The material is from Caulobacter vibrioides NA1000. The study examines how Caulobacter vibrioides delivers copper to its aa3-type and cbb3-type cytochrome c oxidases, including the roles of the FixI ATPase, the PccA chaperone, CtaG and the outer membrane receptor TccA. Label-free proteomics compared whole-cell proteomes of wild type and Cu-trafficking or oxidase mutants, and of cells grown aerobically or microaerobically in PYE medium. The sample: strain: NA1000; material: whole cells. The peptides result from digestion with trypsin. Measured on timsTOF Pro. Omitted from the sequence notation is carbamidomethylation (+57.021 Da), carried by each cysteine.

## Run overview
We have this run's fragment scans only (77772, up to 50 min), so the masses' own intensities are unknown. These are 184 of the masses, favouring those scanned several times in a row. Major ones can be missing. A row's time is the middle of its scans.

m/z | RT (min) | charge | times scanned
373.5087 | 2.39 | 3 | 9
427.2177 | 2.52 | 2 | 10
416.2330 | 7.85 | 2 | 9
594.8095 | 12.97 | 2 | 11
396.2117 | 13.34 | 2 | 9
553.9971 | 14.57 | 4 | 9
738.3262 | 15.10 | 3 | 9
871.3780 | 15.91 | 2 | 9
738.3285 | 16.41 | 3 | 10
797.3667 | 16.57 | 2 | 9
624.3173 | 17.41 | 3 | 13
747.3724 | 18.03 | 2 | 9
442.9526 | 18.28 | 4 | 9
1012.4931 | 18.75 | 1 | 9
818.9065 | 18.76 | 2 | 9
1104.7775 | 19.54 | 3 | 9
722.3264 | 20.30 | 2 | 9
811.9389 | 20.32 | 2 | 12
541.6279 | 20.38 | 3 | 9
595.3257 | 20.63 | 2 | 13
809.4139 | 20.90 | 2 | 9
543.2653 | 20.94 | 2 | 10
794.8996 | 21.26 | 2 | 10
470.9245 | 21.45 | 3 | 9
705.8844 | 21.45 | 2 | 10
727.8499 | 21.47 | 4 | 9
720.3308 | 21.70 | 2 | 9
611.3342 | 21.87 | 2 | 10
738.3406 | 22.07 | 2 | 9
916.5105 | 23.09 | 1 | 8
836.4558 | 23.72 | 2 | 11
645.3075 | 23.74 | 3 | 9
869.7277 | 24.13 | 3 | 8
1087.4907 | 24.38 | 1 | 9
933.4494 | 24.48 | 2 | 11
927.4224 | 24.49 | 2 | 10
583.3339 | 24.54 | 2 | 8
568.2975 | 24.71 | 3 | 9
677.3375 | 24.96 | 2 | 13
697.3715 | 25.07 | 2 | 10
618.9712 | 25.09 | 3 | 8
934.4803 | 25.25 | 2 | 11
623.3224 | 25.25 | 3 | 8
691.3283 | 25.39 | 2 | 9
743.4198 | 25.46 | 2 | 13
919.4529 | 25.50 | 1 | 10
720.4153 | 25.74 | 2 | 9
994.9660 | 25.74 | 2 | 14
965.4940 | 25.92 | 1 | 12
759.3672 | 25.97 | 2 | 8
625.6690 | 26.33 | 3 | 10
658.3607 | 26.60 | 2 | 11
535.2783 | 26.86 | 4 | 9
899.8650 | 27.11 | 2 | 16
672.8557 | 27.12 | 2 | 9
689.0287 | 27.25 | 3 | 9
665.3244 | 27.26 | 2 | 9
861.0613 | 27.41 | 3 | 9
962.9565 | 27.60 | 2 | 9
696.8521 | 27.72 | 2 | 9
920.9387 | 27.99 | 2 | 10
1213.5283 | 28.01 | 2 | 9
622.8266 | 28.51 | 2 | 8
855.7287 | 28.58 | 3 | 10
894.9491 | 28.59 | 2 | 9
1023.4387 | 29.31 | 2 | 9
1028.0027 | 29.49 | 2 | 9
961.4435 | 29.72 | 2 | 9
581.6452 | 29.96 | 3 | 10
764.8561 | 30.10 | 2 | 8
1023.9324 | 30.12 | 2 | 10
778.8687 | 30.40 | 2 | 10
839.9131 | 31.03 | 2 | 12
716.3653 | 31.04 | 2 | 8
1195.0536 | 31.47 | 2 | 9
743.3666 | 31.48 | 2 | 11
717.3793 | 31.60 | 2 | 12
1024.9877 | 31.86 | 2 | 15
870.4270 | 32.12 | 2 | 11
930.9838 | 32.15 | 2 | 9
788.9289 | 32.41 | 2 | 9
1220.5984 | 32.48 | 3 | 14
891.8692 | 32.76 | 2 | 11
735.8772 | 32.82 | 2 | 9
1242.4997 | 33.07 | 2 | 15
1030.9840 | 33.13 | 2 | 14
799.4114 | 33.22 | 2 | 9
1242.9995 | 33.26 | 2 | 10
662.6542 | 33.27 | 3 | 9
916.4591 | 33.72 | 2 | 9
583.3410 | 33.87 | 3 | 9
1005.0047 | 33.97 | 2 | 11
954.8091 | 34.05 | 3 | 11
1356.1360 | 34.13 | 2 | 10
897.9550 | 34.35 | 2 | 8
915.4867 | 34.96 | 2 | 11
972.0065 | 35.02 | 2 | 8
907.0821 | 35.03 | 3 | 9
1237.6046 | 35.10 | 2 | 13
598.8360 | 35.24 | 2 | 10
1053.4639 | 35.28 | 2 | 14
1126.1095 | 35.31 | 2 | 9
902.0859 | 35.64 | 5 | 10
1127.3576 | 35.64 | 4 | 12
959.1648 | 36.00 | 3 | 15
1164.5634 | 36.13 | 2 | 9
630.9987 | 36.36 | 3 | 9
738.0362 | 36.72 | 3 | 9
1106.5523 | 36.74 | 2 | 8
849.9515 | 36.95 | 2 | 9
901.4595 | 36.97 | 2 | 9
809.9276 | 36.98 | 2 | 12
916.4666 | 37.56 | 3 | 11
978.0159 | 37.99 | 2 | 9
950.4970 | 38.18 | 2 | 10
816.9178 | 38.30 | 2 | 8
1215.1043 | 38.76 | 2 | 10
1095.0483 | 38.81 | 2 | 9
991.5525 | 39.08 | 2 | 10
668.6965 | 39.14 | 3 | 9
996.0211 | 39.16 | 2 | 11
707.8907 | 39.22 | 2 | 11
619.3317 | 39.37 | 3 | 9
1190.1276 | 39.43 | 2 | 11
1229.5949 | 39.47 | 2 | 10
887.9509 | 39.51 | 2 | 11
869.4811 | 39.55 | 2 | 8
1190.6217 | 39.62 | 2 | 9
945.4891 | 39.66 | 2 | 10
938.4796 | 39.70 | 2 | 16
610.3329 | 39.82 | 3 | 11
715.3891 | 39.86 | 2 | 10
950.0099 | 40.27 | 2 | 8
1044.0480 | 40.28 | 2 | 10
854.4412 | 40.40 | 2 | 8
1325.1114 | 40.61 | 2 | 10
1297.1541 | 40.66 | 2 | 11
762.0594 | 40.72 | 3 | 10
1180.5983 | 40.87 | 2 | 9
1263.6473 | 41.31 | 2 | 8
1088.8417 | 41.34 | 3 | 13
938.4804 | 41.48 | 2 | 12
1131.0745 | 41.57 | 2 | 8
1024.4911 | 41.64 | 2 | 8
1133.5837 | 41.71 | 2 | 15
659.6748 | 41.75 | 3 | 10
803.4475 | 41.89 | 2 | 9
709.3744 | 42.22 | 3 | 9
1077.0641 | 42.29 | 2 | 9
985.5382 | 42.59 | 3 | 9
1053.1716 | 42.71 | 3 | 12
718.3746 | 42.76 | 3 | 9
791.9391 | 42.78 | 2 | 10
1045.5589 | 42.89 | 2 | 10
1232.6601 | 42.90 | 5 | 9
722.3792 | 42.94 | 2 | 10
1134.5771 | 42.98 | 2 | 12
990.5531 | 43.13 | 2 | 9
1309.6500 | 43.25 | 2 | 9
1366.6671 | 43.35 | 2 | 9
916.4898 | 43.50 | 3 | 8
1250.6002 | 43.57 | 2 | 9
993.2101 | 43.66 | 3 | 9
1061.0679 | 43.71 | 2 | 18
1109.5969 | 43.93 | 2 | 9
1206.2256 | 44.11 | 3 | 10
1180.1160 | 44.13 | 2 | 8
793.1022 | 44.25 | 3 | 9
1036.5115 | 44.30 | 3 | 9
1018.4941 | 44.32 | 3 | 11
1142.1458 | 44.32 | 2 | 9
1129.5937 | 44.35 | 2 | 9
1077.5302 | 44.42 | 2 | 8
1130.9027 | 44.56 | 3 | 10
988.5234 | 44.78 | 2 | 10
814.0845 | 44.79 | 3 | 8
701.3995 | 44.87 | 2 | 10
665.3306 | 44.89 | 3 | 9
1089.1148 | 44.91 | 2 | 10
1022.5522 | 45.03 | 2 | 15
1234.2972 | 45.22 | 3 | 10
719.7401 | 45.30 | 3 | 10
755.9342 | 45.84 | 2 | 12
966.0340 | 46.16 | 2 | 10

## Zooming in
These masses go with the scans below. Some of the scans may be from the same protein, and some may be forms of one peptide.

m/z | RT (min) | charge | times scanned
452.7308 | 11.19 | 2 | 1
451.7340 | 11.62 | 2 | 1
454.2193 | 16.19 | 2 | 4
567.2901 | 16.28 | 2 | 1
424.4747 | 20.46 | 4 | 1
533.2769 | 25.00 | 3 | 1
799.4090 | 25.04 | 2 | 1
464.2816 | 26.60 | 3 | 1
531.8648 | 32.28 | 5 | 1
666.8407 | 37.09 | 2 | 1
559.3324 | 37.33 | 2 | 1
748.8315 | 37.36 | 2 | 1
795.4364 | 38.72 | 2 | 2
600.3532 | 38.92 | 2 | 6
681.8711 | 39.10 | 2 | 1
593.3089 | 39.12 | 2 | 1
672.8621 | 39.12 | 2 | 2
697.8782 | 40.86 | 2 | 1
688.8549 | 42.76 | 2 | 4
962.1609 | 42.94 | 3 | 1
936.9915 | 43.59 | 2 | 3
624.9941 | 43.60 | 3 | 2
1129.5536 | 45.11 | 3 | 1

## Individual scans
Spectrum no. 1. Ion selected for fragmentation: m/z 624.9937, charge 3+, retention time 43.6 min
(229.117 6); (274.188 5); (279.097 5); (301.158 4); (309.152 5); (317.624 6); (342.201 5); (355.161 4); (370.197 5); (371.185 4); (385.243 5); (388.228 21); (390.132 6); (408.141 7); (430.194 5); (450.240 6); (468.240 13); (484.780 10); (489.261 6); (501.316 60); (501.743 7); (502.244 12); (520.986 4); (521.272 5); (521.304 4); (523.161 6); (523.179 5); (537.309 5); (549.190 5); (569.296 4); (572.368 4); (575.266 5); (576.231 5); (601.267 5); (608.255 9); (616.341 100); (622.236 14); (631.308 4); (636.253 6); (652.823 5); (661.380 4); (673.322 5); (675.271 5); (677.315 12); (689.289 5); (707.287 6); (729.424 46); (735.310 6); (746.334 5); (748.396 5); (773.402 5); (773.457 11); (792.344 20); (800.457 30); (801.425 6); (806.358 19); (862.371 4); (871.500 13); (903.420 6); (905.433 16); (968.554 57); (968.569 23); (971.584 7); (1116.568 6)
Matched peaks:
388.228 → y4
501.316 → y5
616.341 → y6
729.424 → y7
800.457 → y8
871.500 → y9
968.554 → y10
484.780 → y10^2
677.315 → b6
792.344 → b7
905.433 → b8
229.117 → int. DL
279.097 → int. DY
342.201 → int. IDI
390.132 → int. DYE-H2O
408.141 → int. DYE
Suggested sequence: AVVDYEDLPAAIDIAAAR (confidence 99%)

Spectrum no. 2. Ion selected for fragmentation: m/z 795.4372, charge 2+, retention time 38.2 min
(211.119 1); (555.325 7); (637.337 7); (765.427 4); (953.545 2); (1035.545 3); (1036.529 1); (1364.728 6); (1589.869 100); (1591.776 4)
Matched peaks:
637.337 → y5
1035.545 → y9
555.325 → b5
953.545 → b9
211.119 → b2-NH3
1589.869 → p
Suggested sequence: ARVLDVLADEGYIR (confidence 60%); or anything else (confidence 40%)

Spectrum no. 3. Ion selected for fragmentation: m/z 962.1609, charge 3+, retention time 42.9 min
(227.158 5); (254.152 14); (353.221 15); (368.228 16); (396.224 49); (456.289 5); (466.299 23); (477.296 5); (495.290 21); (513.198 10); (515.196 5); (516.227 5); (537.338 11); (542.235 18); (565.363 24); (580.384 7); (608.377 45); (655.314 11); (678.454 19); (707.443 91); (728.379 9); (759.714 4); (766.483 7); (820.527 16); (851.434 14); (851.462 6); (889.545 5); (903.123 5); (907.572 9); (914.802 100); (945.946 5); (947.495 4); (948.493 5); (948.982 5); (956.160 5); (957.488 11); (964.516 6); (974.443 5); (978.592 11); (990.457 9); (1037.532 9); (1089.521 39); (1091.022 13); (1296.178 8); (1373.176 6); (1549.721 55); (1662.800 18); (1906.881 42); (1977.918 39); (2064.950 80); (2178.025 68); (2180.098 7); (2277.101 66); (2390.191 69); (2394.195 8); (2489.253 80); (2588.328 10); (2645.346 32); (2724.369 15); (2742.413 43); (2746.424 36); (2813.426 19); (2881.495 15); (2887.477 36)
Matched peaks:
542.235 → y4
655.314 → y5
851.434 → y7
1037.532 → y9
1549.721 → y14
1662.800 → y15
1906.881 → y17
1977.918 → y18
2064.950 → y19
2178.025 → y20
1089.521 → y20^2
2277.101 → y21
2390.191 → y22
2489.253 → y23
2588.328 → y24
2645.346 → y25
2742.413 → y26
914.802 → y26^3
2813.426 → y27
396.224 → b5
495.290 → b6
608.377 → b7
707.443 → b8
820.527 → b9
907.572 → b10
978.592 → b11
2724.369 → y26-H2O
889.545 → b10-H2O
368.228 → a5
580.384 → a7
956.160 → p-H2O^3
254.152 → int. PGV
353.221 → int. PGVV
Suggested sequence: AAPGVVLVISAEDIPGENDVSPVIHDDR (confidence 50%); or AAPGVVLVLSAEDIPGENDVSPVIHDDR (confidence 50%)
These differ only by I and L, which have the same mass.

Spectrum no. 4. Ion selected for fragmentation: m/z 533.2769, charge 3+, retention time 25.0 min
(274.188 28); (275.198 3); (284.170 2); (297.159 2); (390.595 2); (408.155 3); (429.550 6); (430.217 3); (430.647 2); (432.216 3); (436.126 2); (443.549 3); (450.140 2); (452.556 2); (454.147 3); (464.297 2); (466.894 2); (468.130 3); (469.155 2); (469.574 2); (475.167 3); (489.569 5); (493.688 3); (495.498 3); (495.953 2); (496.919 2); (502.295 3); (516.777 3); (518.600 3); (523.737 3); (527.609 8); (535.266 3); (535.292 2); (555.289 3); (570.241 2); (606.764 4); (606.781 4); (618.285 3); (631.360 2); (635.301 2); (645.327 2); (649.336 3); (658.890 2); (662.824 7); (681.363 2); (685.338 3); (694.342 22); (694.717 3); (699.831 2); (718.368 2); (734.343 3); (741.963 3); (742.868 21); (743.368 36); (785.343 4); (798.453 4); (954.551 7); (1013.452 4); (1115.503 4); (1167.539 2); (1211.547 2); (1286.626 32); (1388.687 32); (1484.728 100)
Matched peaks:
274.188 → y2
502.295 → y4
798.453 → y7
954.551 → y8
535.292 → y9^2
1286.626 → y11
429.550 → y11^3
694.342 → y12^2
1484.728 → y13
742.868 → y13^2
662.824 → b12^2
555.289 → y10-NH3^2
635.301 → y11-NH3^2
685.338 → y12-H2O^2
297.159 → int. PAQ
743.368 → y13^2 M+1
Suggested sequence: IPTCGDRPAQLDVR (confidence 99%)

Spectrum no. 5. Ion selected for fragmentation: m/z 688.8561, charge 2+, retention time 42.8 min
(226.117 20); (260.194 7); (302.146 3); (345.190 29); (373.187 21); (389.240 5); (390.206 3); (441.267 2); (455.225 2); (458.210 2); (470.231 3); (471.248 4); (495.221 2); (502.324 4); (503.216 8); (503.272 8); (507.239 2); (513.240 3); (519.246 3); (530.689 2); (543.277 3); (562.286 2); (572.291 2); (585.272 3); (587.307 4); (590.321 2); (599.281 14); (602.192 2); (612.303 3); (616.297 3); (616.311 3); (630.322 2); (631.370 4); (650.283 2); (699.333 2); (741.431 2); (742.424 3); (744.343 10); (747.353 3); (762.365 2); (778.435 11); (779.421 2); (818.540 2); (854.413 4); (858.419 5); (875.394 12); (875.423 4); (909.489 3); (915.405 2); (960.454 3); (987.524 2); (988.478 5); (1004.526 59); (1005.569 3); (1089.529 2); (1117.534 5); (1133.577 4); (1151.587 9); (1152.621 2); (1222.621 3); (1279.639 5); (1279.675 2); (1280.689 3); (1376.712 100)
Matched peaks:
260.194 → y2
389.240 → y3
502.324 → y4
631.370 → y5
778.435 → y6
1004.526 → y8
1151.587 → y9
1222.621 → y10
1279.639 → y11
226.117 → b3
373.187 → b4
470.231 → b5
599.281 → b6
875.394 → b8
988.478 → b9
1117.534 → b10
1133.577 → y9-H2O
345.190 → a4
1089.529 → a10
1376.712 → p
503.216 → int. PEFE
519.246 → int. EFEI
616.297 → int. PEFEI
Suggested sequence: PGAFPEFEIELK (confidence 99%)

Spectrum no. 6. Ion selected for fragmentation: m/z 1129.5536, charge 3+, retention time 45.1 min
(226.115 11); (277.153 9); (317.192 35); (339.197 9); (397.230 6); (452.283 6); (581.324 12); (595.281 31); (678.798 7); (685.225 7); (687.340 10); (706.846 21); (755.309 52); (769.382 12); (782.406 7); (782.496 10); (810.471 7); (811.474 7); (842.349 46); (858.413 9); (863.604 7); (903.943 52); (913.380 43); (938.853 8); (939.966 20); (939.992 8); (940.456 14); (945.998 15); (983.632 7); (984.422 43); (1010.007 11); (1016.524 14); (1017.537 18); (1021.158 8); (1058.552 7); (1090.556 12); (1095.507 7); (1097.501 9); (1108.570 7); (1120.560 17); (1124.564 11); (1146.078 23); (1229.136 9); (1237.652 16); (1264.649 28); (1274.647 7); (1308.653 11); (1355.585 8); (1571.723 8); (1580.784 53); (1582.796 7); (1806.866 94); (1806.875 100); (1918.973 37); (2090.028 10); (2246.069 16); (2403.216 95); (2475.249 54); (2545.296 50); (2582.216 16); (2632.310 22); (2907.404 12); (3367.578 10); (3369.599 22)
Matched peaks:
317.192 → y3
595.281 → y5
755.309 → y6
842.349 → y7
913.380 → y8
984.422 → y9
1097.501 → y10
1355.585 → y12
1806.866 → y16
903.943 → y16^2
1580.784 → b14
1918.973 → b17
1016.524 → b18^2
2403.216 → b21
1237.652 → b22^2
2545.296 → b23
2632.310 → b24
2907.404 → b26
1571.723 → y28-NH3^2
1229.136 → b22-NH3^2
1264.649 → b23-NH3^2
452.283 → int. PQLI
581.324 → int. PQLIE
Suggested sequence: NLTPYHQVVEDNVAPQLIEELAASCDYAAR (confidence 90%)

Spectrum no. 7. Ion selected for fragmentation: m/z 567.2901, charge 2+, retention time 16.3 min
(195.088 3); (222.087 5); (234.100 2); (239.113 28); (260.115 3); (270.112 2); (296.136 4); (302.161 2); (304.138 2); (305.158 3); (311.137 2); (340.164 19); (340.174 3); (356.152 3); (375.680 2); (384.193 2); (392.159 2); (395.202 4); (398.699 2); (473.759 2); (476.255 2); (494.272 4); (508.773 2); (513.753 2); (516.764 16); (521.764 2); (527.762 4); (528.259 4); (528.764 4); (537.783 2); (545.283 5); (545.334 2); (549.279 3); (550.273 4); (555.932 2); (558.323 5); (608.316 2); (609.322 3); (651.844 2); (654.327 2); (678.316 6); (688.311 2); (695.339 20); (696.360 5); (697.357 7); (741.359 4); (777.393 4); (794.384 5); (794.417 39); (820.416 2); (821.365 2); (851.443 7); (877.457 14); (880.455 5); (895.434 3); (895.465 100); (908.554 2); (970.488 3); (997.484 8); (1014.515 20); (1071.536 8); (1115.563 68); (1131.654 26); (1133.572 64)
Matched peaks:
494.272 → y4
608.316 → y5
695.339 → y6
794.417 → y7
895.465 → y8
516.764 → y9^2
239.113 → b2
340.164 → b3
741.359 → b7
305.158 → y2-NH3
476.255 → y4-H2O
678.316 → y6-NH3
777.393 → y7-NH3
877.457 → y8-H2O
1014.515 → y9-H2O
794.384 → b8-H2O
1133.572 → p
Suggested sequence: THTVSNTAFR (confidence 99%)

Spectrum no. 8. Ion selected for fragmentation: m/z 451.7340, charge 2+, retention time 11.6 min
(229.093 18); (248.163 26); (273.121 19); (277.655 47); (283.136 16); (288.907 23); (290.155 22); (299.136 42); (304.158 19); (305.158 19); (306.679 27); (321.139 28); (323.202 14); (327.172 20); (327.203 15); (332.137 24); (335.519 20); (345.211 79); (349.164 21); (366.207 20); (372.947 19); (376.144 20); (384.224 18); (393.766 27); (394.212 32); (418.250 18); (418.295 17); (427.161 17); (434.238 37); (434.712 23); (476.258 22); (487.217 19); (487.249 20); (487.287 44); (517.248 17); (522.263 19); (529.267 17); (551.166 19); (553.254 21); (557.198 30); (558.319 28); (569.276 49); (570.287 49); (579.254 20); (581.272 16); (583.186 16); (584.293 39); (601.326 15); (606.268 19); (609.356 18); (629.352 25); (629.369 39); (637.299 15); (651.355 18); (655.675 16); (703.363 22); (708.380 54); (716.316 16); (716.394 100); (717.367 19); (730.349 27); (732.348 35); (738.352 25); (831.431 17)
Matched peaks:
248.163 → y2
345.211 → y3
487.287 → y5
558.319 → y6
629.369 → y7
716.394 → y8
831.431 → y9
487.217 → b6
327.203 → y3-H2O
637.299 → b8-H2O
738.352 → b9-H2O
Suggested sequence: ADSAAAAPTK (confidence 99%)

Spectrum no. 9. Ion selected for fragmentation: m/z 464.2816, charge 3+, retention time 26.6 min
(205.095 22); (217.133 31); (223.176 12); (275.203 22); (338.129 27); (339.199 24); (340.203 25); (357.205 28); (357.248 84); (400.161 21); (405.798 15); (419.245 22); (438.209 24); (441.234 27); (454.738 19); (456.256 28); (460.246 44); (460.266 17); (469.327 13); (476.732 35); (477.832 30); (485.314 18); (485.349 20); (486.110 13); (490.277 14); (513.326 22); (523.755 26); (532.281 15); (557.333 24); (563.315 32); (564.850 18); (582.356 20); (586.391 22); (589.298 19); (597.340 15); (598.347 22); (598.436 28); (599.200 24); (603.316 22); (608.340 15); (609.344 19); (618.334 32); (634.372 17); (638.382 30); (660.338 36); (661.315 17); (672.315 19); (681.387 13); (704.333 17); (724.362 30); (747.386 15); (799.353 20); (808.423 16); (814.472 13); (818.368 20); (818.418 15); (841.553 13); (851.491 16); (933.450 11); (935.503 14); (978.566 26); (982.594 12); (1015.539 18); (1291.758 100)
Matched peaks:
357.248 → y3
485.349 → y4
598.436 → y5
841.553 → y7
564.850 → y10^2
1291.758 → y11
532.281 → b5-H2O
Suggested sequence: VYSSIKDLKPIK (confidence 99%)

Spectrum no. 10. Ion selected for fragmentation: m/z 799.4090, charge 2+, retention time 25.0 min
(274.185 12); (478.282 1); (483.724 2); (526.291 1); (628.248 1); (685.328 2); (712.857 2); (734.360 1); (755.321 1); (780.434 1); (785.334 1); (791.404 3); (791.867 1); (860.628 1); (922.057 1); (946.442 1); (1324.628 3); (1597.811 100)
Matched peaks:
274.185 → y2
1324.628 → b12
780.434 → y7-H2O
526.291 → y9-H2O^2
685.328 → y12-H2O^2
734.360 → y13-NH3^2
1597.811 → p
Suggested sequence: IPTCGDRPAQLDVR (confidence 60%); or anything else (confidence 40%)

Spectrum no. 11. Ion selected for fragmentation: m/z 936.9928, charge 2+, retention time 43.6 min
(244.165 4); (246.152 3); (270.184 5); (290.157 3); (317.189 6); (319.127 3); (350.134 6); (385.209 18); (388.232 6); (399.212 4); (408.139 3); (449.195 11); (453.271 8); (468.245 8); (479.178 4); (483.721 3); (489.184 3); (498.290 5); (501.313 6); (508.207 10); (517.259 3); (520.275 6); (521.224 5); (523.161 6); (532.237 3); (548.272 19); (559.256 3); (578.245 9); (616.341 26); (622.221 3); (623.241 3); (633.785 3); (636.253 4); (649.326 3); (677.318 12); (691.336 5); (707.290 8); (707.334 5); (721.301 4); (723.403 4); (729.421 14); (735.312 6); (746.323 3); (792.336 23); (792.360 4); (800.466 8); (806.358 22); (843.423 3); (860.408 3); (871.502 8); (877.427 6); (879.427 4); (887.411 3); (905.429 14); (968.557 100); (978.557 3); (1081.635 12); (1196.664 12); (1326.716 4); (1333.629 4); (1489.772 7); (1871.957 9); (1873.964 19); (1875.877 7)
Same neutral mass as scan 1, in a different charge state and at about the same time. The peaks in common include that scan's b8, y4, y5, y6, y7, y8, y9 and y10.
Matched peaks:
246.152 → y2
317.189 → y3
388.232 → y4
501.313 → y5
616.341 → y6
729.421 → y7
800.466 → y8
871.502 → y9
968.557 → y10
1081.635 → y11
1196.664 → y12
270.184 → b3
385.209 → b4
548.272 → b5
677.318 → b6
792.336 → b7
905.429 → b8
843.423 → y16-NH3^2
887.411 → b8-H2O
520.275 → a5
877.427 → a8
408.139 → int. DYE
468.245 → int. PAAID
521.224 → int. YEDL
Suggested sequence: AVVDYEDLPAAIDIAAAR (confidence 99%)

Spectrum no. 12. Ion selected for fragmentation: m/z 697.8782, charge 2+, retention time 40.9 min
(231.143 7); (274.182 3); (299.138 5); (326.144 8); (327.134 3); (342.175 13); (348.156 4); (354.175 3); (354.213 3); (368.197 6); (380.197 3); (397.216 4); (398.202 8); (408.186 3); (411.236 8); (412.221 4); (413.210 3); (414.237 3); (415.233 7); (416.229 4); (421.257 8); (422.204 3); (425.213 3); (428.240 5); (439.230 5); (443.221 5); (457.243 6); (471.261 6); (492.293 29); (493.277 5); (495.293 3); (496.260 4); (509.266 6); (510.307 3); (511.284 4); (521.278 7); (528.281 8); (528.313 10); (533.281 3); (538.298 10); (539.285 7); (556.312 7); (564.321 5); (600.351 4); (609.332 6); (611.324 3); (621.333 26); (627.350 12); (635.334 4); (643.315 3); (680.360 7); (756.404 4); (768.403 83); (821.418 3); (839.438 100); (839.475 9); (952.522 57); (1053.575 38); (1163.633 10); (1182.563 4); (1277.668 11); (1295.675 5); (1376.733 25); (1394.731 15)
Matched peaks:
274.182 → y2
421.257 → y3
492.293 → y4
621.333 → y5
768.403 → y6
839.438 → y7
952.522 → y8
1053.575 → y9
1295.675 → y12
342.175 → b4
443.221 → b5
556.312 → b6
627.350 → b7
821.418 → y7-H2O
1163.633 → y10-H2O
611.324 → y11-NH3^2
1277.668 → y12-H2O
425.213 → b5-H2O
538.298 → b6-H2O
539.285 → b6-NH3
609.332 → b7-H2O
756.404 → b8-H2O
528.313 → a6
348.156 → int. AFE
414.237 → int. QTLA
Suggested sequence: VGGQTLAFEAFVR (confidence 99%)

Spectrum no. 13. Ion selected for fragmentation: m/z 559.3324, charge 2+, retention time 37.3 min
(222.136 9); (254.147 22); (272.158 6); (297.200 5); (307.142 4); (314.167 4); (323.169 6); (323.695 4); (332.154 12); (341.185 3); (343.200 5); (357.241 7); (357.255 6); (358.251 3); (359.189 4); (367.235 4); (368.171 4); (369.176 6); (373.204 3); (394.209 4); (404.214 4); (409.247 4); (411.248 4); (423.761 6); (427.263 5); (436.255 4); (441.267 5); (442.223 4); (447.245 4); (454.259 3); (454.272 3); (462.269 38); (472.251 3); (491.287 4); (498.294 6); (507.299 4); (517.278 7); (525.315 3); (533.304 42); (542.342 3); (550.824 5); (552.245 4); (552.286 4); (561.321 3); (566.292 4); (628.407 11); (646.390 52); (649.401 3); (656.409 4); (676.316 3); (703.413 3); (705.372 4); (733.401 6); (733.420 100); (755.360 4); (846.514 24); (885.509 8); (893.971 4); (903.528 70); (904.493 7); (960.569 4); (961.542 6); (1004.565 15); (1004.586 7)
Matched peaks:
462.269 → y4
533.304 → y5
646.390 → y6
323.695 → y6^2
733.420 → y7
846.514 → y8
423.761 → y8^2
903.528 → y9
1004.565 → y10
272.158 → b3
656.409 → b7
332.154 → y3-NH3
885.509 → y9-H2O
254.147 → b3-H2O
367.235 → b4-H2O
454.272 → b5-H2O
628.407 → a7
550.824 → p-NH3^2
Suggested sequence: LTGLSLALSSR (confidence 99%)

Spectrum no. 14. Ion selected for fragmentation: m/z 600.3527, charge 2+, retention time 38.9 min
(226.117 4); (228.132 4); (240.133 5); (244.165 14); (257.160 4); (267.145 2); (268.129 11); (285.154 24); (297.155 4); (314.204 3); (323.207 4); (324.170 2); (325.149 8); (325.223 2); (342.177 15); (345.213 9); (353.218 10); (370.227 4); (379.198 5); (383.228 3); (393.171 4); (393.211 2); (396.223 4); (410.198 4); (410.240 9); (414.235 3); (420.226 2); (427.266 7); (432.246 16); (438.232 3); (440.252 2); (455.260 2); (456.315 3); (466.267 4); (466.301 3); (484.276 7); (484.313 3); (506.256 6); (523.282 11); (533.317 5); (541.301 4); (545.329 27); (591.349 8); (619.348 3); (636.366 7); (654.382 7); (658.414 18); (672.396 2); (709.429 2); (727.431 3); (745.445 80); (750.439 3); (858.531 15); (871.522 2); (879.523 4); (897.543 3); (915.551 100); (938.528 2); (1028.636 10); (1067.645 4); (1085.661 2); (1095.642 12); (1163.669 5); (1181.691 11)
Matched peaks:
244.165 → y2
345.213 → y3
432.246 → y4
545.329 → y5
658.414 → y6
745.445 → y7
858.531 → y8
915.551 → y9
1028.636 → y10
1085.661 → y11
285.154 → b3
342.177 → b4
455.260 → b5
414.235 → y4-H2O
727.431 → y7-H2O
897.543 → y9-H2O
1067.645 → y11-H2O
267.145 → b3-H2O
268.129 → b3-NH3
324.170 → b4-H2O
325.149 → b4-NH3
438.232 → b5-NH3
938.528 → b10-H2O
257.160 → a3
427.266 → a5
591.349 → p-H2O^2
228.132 → int. GLG
Suggested sequence: NGLGISILSTPK (confidence 99%)

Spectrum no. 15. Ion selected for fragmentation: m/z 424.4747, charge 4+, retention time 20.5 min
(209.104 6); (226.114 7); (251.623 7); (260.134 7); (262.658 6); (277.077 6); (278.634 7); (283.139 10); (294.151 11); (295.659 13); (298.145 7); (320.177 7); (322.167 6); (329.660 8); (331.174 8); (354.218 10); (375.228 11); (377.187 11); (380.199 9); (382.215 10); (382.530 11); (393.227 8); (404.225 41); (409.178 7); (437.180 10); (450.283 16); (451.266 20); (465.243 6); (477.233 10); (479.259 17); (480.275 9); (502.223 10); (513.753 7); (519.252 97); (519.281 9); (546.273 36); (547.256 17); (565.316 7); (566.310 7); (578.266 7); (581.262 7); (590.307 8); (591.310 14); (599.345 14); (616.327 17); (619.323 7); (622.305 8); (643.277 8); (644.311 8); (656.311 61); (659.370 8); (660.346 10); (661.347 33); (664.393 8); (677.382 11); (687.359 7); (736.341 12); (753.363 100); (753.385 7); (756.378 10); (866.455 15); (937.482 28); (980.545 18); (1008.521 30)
Matched peaks:
404.225 → y4
519.252 → y5
260.134 → y5^2
656.311 → y6
753.363 → y7
377.187 → y7^2
866.455 → y8
937.482 → y9
1008.521 → y10
382.530 → y11^3
687.359 → b7
502.223 → y5-NH3
736.341 → y7-NH3
209.104 → int. HA
283.139 → int. PQG
393.227 → int. HAAL
437.180 → int. PHDS
479.259 → int. PPQGV
590.307 → int. PQGVHA
Suggested sequence: APPQGVHAALPHDSAAR (confidence 99%)

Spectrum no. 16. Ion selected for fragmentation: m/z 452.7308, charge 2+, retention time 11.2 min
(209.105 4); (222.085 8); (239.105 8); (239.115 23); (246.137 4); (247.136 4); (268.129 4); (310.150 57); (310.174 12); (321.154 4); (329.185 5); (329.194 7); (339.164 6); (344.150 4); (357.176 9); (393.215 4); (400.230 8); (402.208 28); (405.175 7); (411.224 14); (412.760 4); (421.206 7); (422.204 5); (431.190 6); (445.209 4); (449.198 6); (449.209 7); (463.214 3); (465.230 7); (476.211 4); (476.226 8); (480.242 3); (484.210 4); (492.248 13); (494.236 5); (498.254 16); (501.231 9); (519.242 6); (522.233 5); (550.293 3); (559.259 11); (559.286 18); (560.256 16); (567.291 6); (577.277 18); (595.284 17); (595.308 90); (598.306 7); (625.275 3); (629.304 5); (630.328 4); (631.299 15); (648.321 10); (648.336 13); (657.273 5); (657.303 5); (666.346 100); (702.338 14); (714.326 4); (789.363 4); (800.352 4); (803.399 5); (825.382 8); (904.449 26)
Matched peaks:
310.174 → y2
411.224 → y3
498.254 → y4
595.308 → y5
666.346 → y6
803.399 → y7
402.208 → y7^2
239.115 → b2
310.150 → b3
494.236 → b5
595.284 → b6
393.215 → y3-H2O
480.242 → y4-H2O
648.336 → y6-H2O
476.226 → b5-H2O
577.277 → b6-H2O
567.291 → a6
904.449 → p
209.105 → int. HA
357.176 → int. APST
Suggested sequence: THAPSTYK (confidence 99%)
Another precursor seems to contribute: NSAACAPGR, 2+, precursor 452.21. Ions: y3 329.194, y4 400.230, y6 631.299, y7 702.338, y8 789.363

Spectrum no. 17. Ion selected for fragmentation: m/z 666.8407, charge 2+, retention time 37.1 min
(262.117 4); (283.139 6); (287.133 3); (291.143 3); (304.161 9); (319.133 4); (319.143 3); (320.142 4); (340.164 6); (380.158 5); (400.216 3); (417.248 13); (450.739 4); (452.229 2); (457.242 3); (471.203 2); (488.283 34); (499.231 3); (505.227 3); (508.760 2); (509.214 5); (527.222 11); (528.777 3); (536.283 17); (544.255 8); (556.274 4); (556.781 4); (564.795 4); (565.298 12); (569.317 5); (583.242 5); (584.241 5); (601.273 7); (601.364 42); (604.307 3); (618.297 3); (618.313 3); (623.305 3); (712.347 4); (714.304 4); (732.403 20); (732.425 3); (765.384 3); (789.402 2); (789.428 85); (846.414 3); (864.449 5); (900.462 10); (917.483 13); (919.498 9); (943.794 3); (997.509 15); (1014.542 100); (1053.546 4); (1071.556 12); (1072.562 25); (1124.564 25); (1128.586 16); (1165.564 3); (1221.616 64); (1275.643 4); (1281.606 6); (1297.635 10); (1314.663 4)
Matched peaks:
304.161 → y2
417.248 → y3
488.283 → y4
601.364 → y5
732.403 → y6
789.428 → y7
917.483 → y8
1014.542 → y9
1071.556 → y10
536.283 → y10^2
1128.586 → y11
564.795 → y11^2
1275.643 → y12
262.117 → b3
319.143 → b4
544.255 → b6
601.273 → b7
287.133 → y2-NH3
400.216 → y3-NH3
900.462 → y8-NH3
450.739 → y8-NH3^2
997.509 → y9-NH3
1053.546 → y10-H2O
556.274 → y11-NH3^2
527.222 → b6-NH3
584.241 → b7-NH3
714.304 → b8-H2O
291.143 → a4
283.139 → int. GPQ
340.164 → int. GGPQ
556.781 → y11-NH3^2 M+1
Suggested sequence: GFGGPQGMLAIER (confidence 50%); or GFGGPQGMIAIER (confidence 50%)
These differ only by I and L, which have the same mass.

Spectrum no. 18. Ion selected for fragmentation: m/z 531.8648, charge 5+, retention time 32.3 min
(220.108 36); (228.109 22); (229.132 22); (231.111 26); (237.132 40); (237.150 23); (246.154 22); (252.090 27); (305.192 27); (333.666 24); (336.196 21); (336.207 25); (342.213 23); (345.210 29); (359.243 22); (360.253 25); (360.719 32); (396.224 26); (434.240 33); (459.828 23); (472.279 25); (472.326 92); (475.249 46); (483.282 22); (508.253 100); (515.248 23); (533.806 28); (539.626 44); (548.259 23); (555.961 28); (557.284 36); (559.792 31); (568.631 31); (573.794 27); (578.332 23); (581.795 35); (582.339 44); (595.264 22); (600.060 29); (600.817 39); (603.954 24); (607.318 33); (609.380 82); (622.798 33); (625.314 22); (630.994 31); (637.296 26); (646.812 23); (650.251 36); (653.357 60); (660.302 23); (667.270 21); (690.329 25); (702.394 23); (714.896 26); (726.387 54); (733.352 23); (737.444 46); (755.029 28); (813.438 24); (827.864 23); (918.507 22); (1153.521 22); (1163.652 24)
Matched peaks:
246.154 → y2
359.243 → y3
472.326 → y4
609.380 → y5
305.192 → y5^2
737.444 → y6
483.282 → y8^2
533.806 → y9^2
1163.652 → y10
582.339 → y10^2
434.240 → y11^3
714.896 → y12^2
539.626 → y14^3
568.631 → y15^3
667.270 → b6
229.132 → y2-NH3
342.213 → y3-NH3
Suggested sequence: EEGDVHVWSSTQHPTEVQHLIAR (confidence 99%)

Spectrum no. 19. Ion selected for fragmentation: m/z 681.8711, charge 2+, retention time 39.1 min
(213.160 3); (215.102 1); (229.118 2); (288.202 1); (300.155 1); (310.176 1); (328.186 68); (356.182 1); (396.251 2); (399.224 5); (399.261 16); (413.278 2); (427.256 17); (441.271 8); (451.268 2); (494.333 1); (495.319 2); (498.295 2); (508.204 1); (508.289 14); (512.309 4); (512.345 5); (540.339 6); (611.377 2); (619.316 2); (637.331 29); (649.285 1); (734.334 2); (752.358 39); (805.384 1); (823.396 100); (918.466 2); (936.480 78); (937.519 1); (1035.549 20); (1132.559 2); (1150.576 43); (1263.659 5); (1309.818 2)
Matched peaks:
288.202 → y2
451.268 → y3
508.289 → y4
637.331 → y5
752.358 → y6
823.396 → y7
936.480 → y8
1035.549 → y9
1150.576 → y10
1263.659 → y11
213.160 → b2
328.186 → b3
427.256 → b4
540.339 → b5
611.377 → b6
619.316 → y5-H2O
805.384 → y7-H2O
918.466 → y8-H2O
1132.559 → y10-H2O
310.176 → b3-H2O
399.261 → a4
512.345 → a5
215.102 → int. DV
229.118 → int. LD
300.155 → int. LAD
399.224 → int. DVLA
441.271 → int. LDVL
Suggested sequence: VLDVLADEGYIR (confidence 99%)

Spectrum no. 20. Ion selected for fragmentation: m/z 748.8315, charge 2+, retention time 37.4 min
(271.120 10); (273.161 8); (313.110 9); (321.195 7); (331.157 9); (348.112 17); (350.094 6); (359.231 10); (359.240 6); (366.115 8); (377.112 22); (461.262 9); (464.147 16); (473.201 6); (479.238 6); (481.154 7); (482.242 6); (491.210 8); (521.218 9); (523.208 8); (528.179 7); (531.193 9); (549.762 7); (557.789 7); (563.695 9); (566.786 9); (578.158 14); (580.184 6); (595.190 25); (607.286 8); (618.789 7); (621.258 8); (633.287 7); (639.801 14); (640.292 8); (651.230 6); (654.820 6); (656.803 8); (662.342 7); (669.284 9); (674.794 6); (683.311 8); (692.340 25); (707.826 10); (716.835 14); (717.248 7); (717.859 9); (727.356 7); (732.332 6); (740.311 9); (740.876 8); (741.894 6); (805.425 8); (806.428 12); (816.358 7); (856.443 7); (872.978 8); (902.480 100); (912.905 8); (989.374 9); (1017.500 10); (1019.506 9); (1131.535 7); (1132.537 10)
Matched peaks:
359.240 → y3
692.340 → y6
805.425 → y7
902.480 → y8
1017.500 → y9
1131.535 → y10
639.801 → y11^2
683.311 → y12^2
366.115 → b3
595.190 → b5
674.794 → y12-NH3^2
578.158 → b5-NH3
989.374 → b9-H2O
716.835 → p-CH4SO^2
740.311 → p-NH3^2
377.112 → int. M(+15.99)ND
464.147 → int. SM(+15.99)ND
Suggested sequence: MSM(+15.99)NDPLSDMIAR (confidence 95%)

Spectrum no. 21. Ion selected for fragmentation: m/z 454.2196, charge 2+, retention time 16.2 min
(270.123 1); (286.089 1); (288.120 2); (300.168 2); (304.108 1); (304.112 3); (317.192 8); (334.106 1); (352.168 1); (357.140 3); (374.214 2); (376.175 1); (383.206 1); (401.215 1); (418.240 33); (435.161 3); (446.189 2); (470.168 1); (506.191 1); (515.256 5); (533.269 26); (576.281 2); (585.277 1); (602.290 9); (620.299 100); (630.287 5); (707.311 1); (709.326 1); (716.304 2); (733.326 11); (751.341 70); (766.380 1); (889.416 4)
Matched peaks:
317.192 → y3
418.240 → y4
533.269 → y5
620.299 → y6
751.341 → y7
376.175 → y7^2
733.326 → b8
300.168 → y3-NH3
401.215 → y4-NH3
515.256 → y5-H2O
602.290 → y6-H2O
288.120 → int. DTA
304.112 → int. SDT
334.106 → int. MSD
Suggested sequence: GVMSDTAAR (confidence 99%)

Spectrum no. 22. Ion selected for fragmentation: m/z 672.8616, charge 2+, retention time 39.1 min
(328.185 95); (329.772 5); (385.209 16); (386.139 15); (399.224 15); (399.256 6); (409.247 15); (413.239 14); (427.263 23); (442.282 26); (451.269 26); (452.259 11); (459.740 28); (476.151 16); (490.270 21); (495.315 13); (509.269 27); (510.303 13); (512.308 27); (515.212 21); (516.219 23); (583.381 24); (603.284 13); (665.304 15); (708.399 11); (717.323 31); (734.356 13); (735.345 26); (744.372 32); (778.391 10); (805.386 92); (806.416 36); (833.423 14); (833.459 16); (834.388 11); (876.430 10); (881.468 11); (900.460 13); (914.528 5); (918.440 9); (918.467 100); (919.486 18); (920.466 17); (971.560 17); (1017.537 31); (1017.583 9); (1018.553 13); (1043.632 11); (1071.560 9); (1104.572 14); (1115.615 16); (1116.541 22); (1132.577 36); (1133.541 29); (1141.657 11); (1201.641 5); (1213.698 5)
Against scan 19, the neutral mass is about 18.02 Da lighter. The peaks in common include scan 19's b3, b4 and y3. Shifted by that mass: that scan's y6 to 734.356, y7 to 805.386, y8 to 918.467, y9 to 1017.537, y10 to 1132.577.
Matched peaks:
451.269 → y3
734.356 → y6
805.386 → y7
918.467 → y8
459.740 → y8^2
1017.537 → y9
509.269 → y9^2
1132.577 → y10
328.185 → b3
427.263 → b4
708.399 → b7
717.323 → y6-NH3
900.460 → y8-H2O
409.247 → b4-H2O
876.430 → b9-H2O
399.224 → int. DVLA
Suggested sequence: VLDVLAD(-18.01)EGYIR (confidence 60%); or VLDVLADE(-18.01)GYIR (confidence 20%); or anything else (confidence 20%)
The fragments leave the site open.

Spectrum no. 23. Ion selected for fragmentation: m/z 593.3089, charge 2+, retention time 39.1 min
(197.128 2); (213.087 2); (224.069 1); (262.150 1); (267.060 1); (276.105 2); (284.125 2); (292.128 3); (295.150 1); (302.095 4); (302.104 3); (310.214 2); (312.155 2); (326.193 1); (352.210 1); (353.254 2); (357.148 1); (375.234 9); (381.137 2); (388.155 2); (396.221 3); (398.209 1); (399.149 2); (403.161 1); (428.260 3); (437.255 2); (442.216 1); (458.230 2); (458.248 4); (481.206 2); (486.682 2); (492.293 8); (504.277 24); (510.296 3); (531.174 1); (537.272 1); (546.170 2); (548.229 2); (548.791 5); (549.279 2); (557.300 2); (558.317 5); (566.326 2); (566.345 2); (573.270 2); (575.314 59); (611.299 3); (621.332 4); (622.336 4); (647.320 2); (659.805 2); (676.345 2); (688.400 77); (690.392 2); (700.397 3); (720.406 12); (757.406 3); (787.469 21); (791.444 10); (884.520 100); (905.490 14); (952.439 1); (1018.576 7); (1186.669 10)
Matched peaks:
262.150 → y2
375.234 → y3
504.277 → y4
575.314 → y5
688.400 → y6
787.469 → y7
884.520 → y8
302.095 → b3
399.149 → b4
611.299 → b6
557.300 → y5-H2O
381.137 → b4-H2O
197.128 → int. PV
284.125 → int. GEP
310.214 → int. PVI
Suggested sequence: DGEPVIAEISR (confidence 99%)

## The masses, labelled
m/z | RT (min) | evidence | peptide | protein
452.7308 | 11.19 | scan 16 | THAPSTYK | Xanthine dehydrogenase large subunit (A0A0H3CAI4)
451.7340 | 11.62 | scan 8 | ADSAAAAPTK | Xanthine dehydrogenase large subunit (A0A0H3CAI4)
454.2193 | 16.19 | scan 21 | GVMSDTAAR | rpsH
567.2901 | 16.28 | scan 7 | THTVSNTAFR | Xanthine dehydrogenase large subunit (A0A0H3CAI4)
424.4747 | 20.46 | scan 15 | APPQGVHAALPHDSAAR | Xanthine dehydrogenase large subunit (A0A0H3CAI4)
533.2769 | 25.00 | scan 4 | IPTCGDRPAQLDVR | Xanthine dehydrogenase large subunit (A0A0H3CAI4)
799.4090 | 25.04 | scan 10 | IPTCGDRPAQLDVR (uncertain) | Xanthine dehydrogenase large subunit (A0A0H3CAI4), if the peptide is right
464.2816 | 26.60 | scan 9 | VYSSIKDLKPIK | rpsH
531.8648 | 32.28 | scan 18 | EEGDVHVWSSTQHPTEVQHLIAR | Xanthine dehydrogenase large subunit (A0A0H3CAI4)
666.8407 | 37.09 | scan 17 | GFGGPQGMLAIER (I or L uncertain) | Xanthine dehydrogenase large subunit (A0A0H3CAI4)
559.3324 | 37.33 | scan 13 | LTGLSLALSSR | Xanthine dehydrogenase large subunit (A0A0H3CAI4)
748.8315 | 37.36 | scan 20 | MSM(+15.99)NDPLSDMIAR | rpsH
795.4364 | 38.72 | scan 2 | ARVLDVLADEGYIR (uncertain) | rpsH, if the peptide is right
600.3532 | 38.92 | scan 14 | NGLGISILSTPK | rpsH
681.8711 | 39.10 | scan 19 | VLDVLADEGYIR | rpsH
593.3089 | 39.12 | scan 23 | DGEPVIAEISR | rpsH
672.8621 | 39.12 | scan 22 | VLDVLAD(-18.01)EGYIR (uncertain) | rpsH, if the peptide is right
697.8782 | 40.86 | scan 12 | VGGQTLAFEAFVR | Xanthine dehydrogenase large subunit (A0A0H3CAI4)
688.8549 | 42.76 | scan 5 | PGAFPEFEIELK | rpsH
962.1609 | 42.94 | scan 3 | AAPGVVLVISAEDIPGENDVSPVIHDDR (I or L uncertain) | Xanthine dehydrogenase large subunit (A0A0H3CAI4)
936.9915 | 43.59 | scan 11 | AVVDYEDLPAAIDIAAAR | Xanthine dehydrogenase large subunit (A0A0H3CAI4)
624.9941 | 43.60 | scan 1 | AVVDYEDLPAAIDIAAAR | Xanthine dehydrogenase large subunit (A0A0H3CAI4)
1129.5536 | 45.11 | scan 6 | NLTPYHQVVEDNVAPQLIEELAASCDYAAR | Xanthine dehydrogenase large subunit (A0A0H3CAI4)

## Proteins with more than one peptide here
- Scans 1, 3, 4, 6, 7, 8, 11, 12, 13, 15, 16, 17 and 18: 12 peptides of Xanthine dehydrogenase large subunit (CCNA_02701, A0A0H3CAI4). These scans cover residues 2-28, 71-98, 130-147, 200-222, 300-310, 347-369, 397-426, 571-583 and 686-707 of its 779 residues. Scan 10 may belong here too.
- Scans 5, 9, 14, 19, 20, 21 and 23: 7 peptides of Small ribosomal subunit protein uS8 (rpsH, B8H4E8). These scans cover residues 1-13, 36-47, 55-66, 69-79 and 87-119 of its 132 residues. Scans 2 and 22 may belong here too.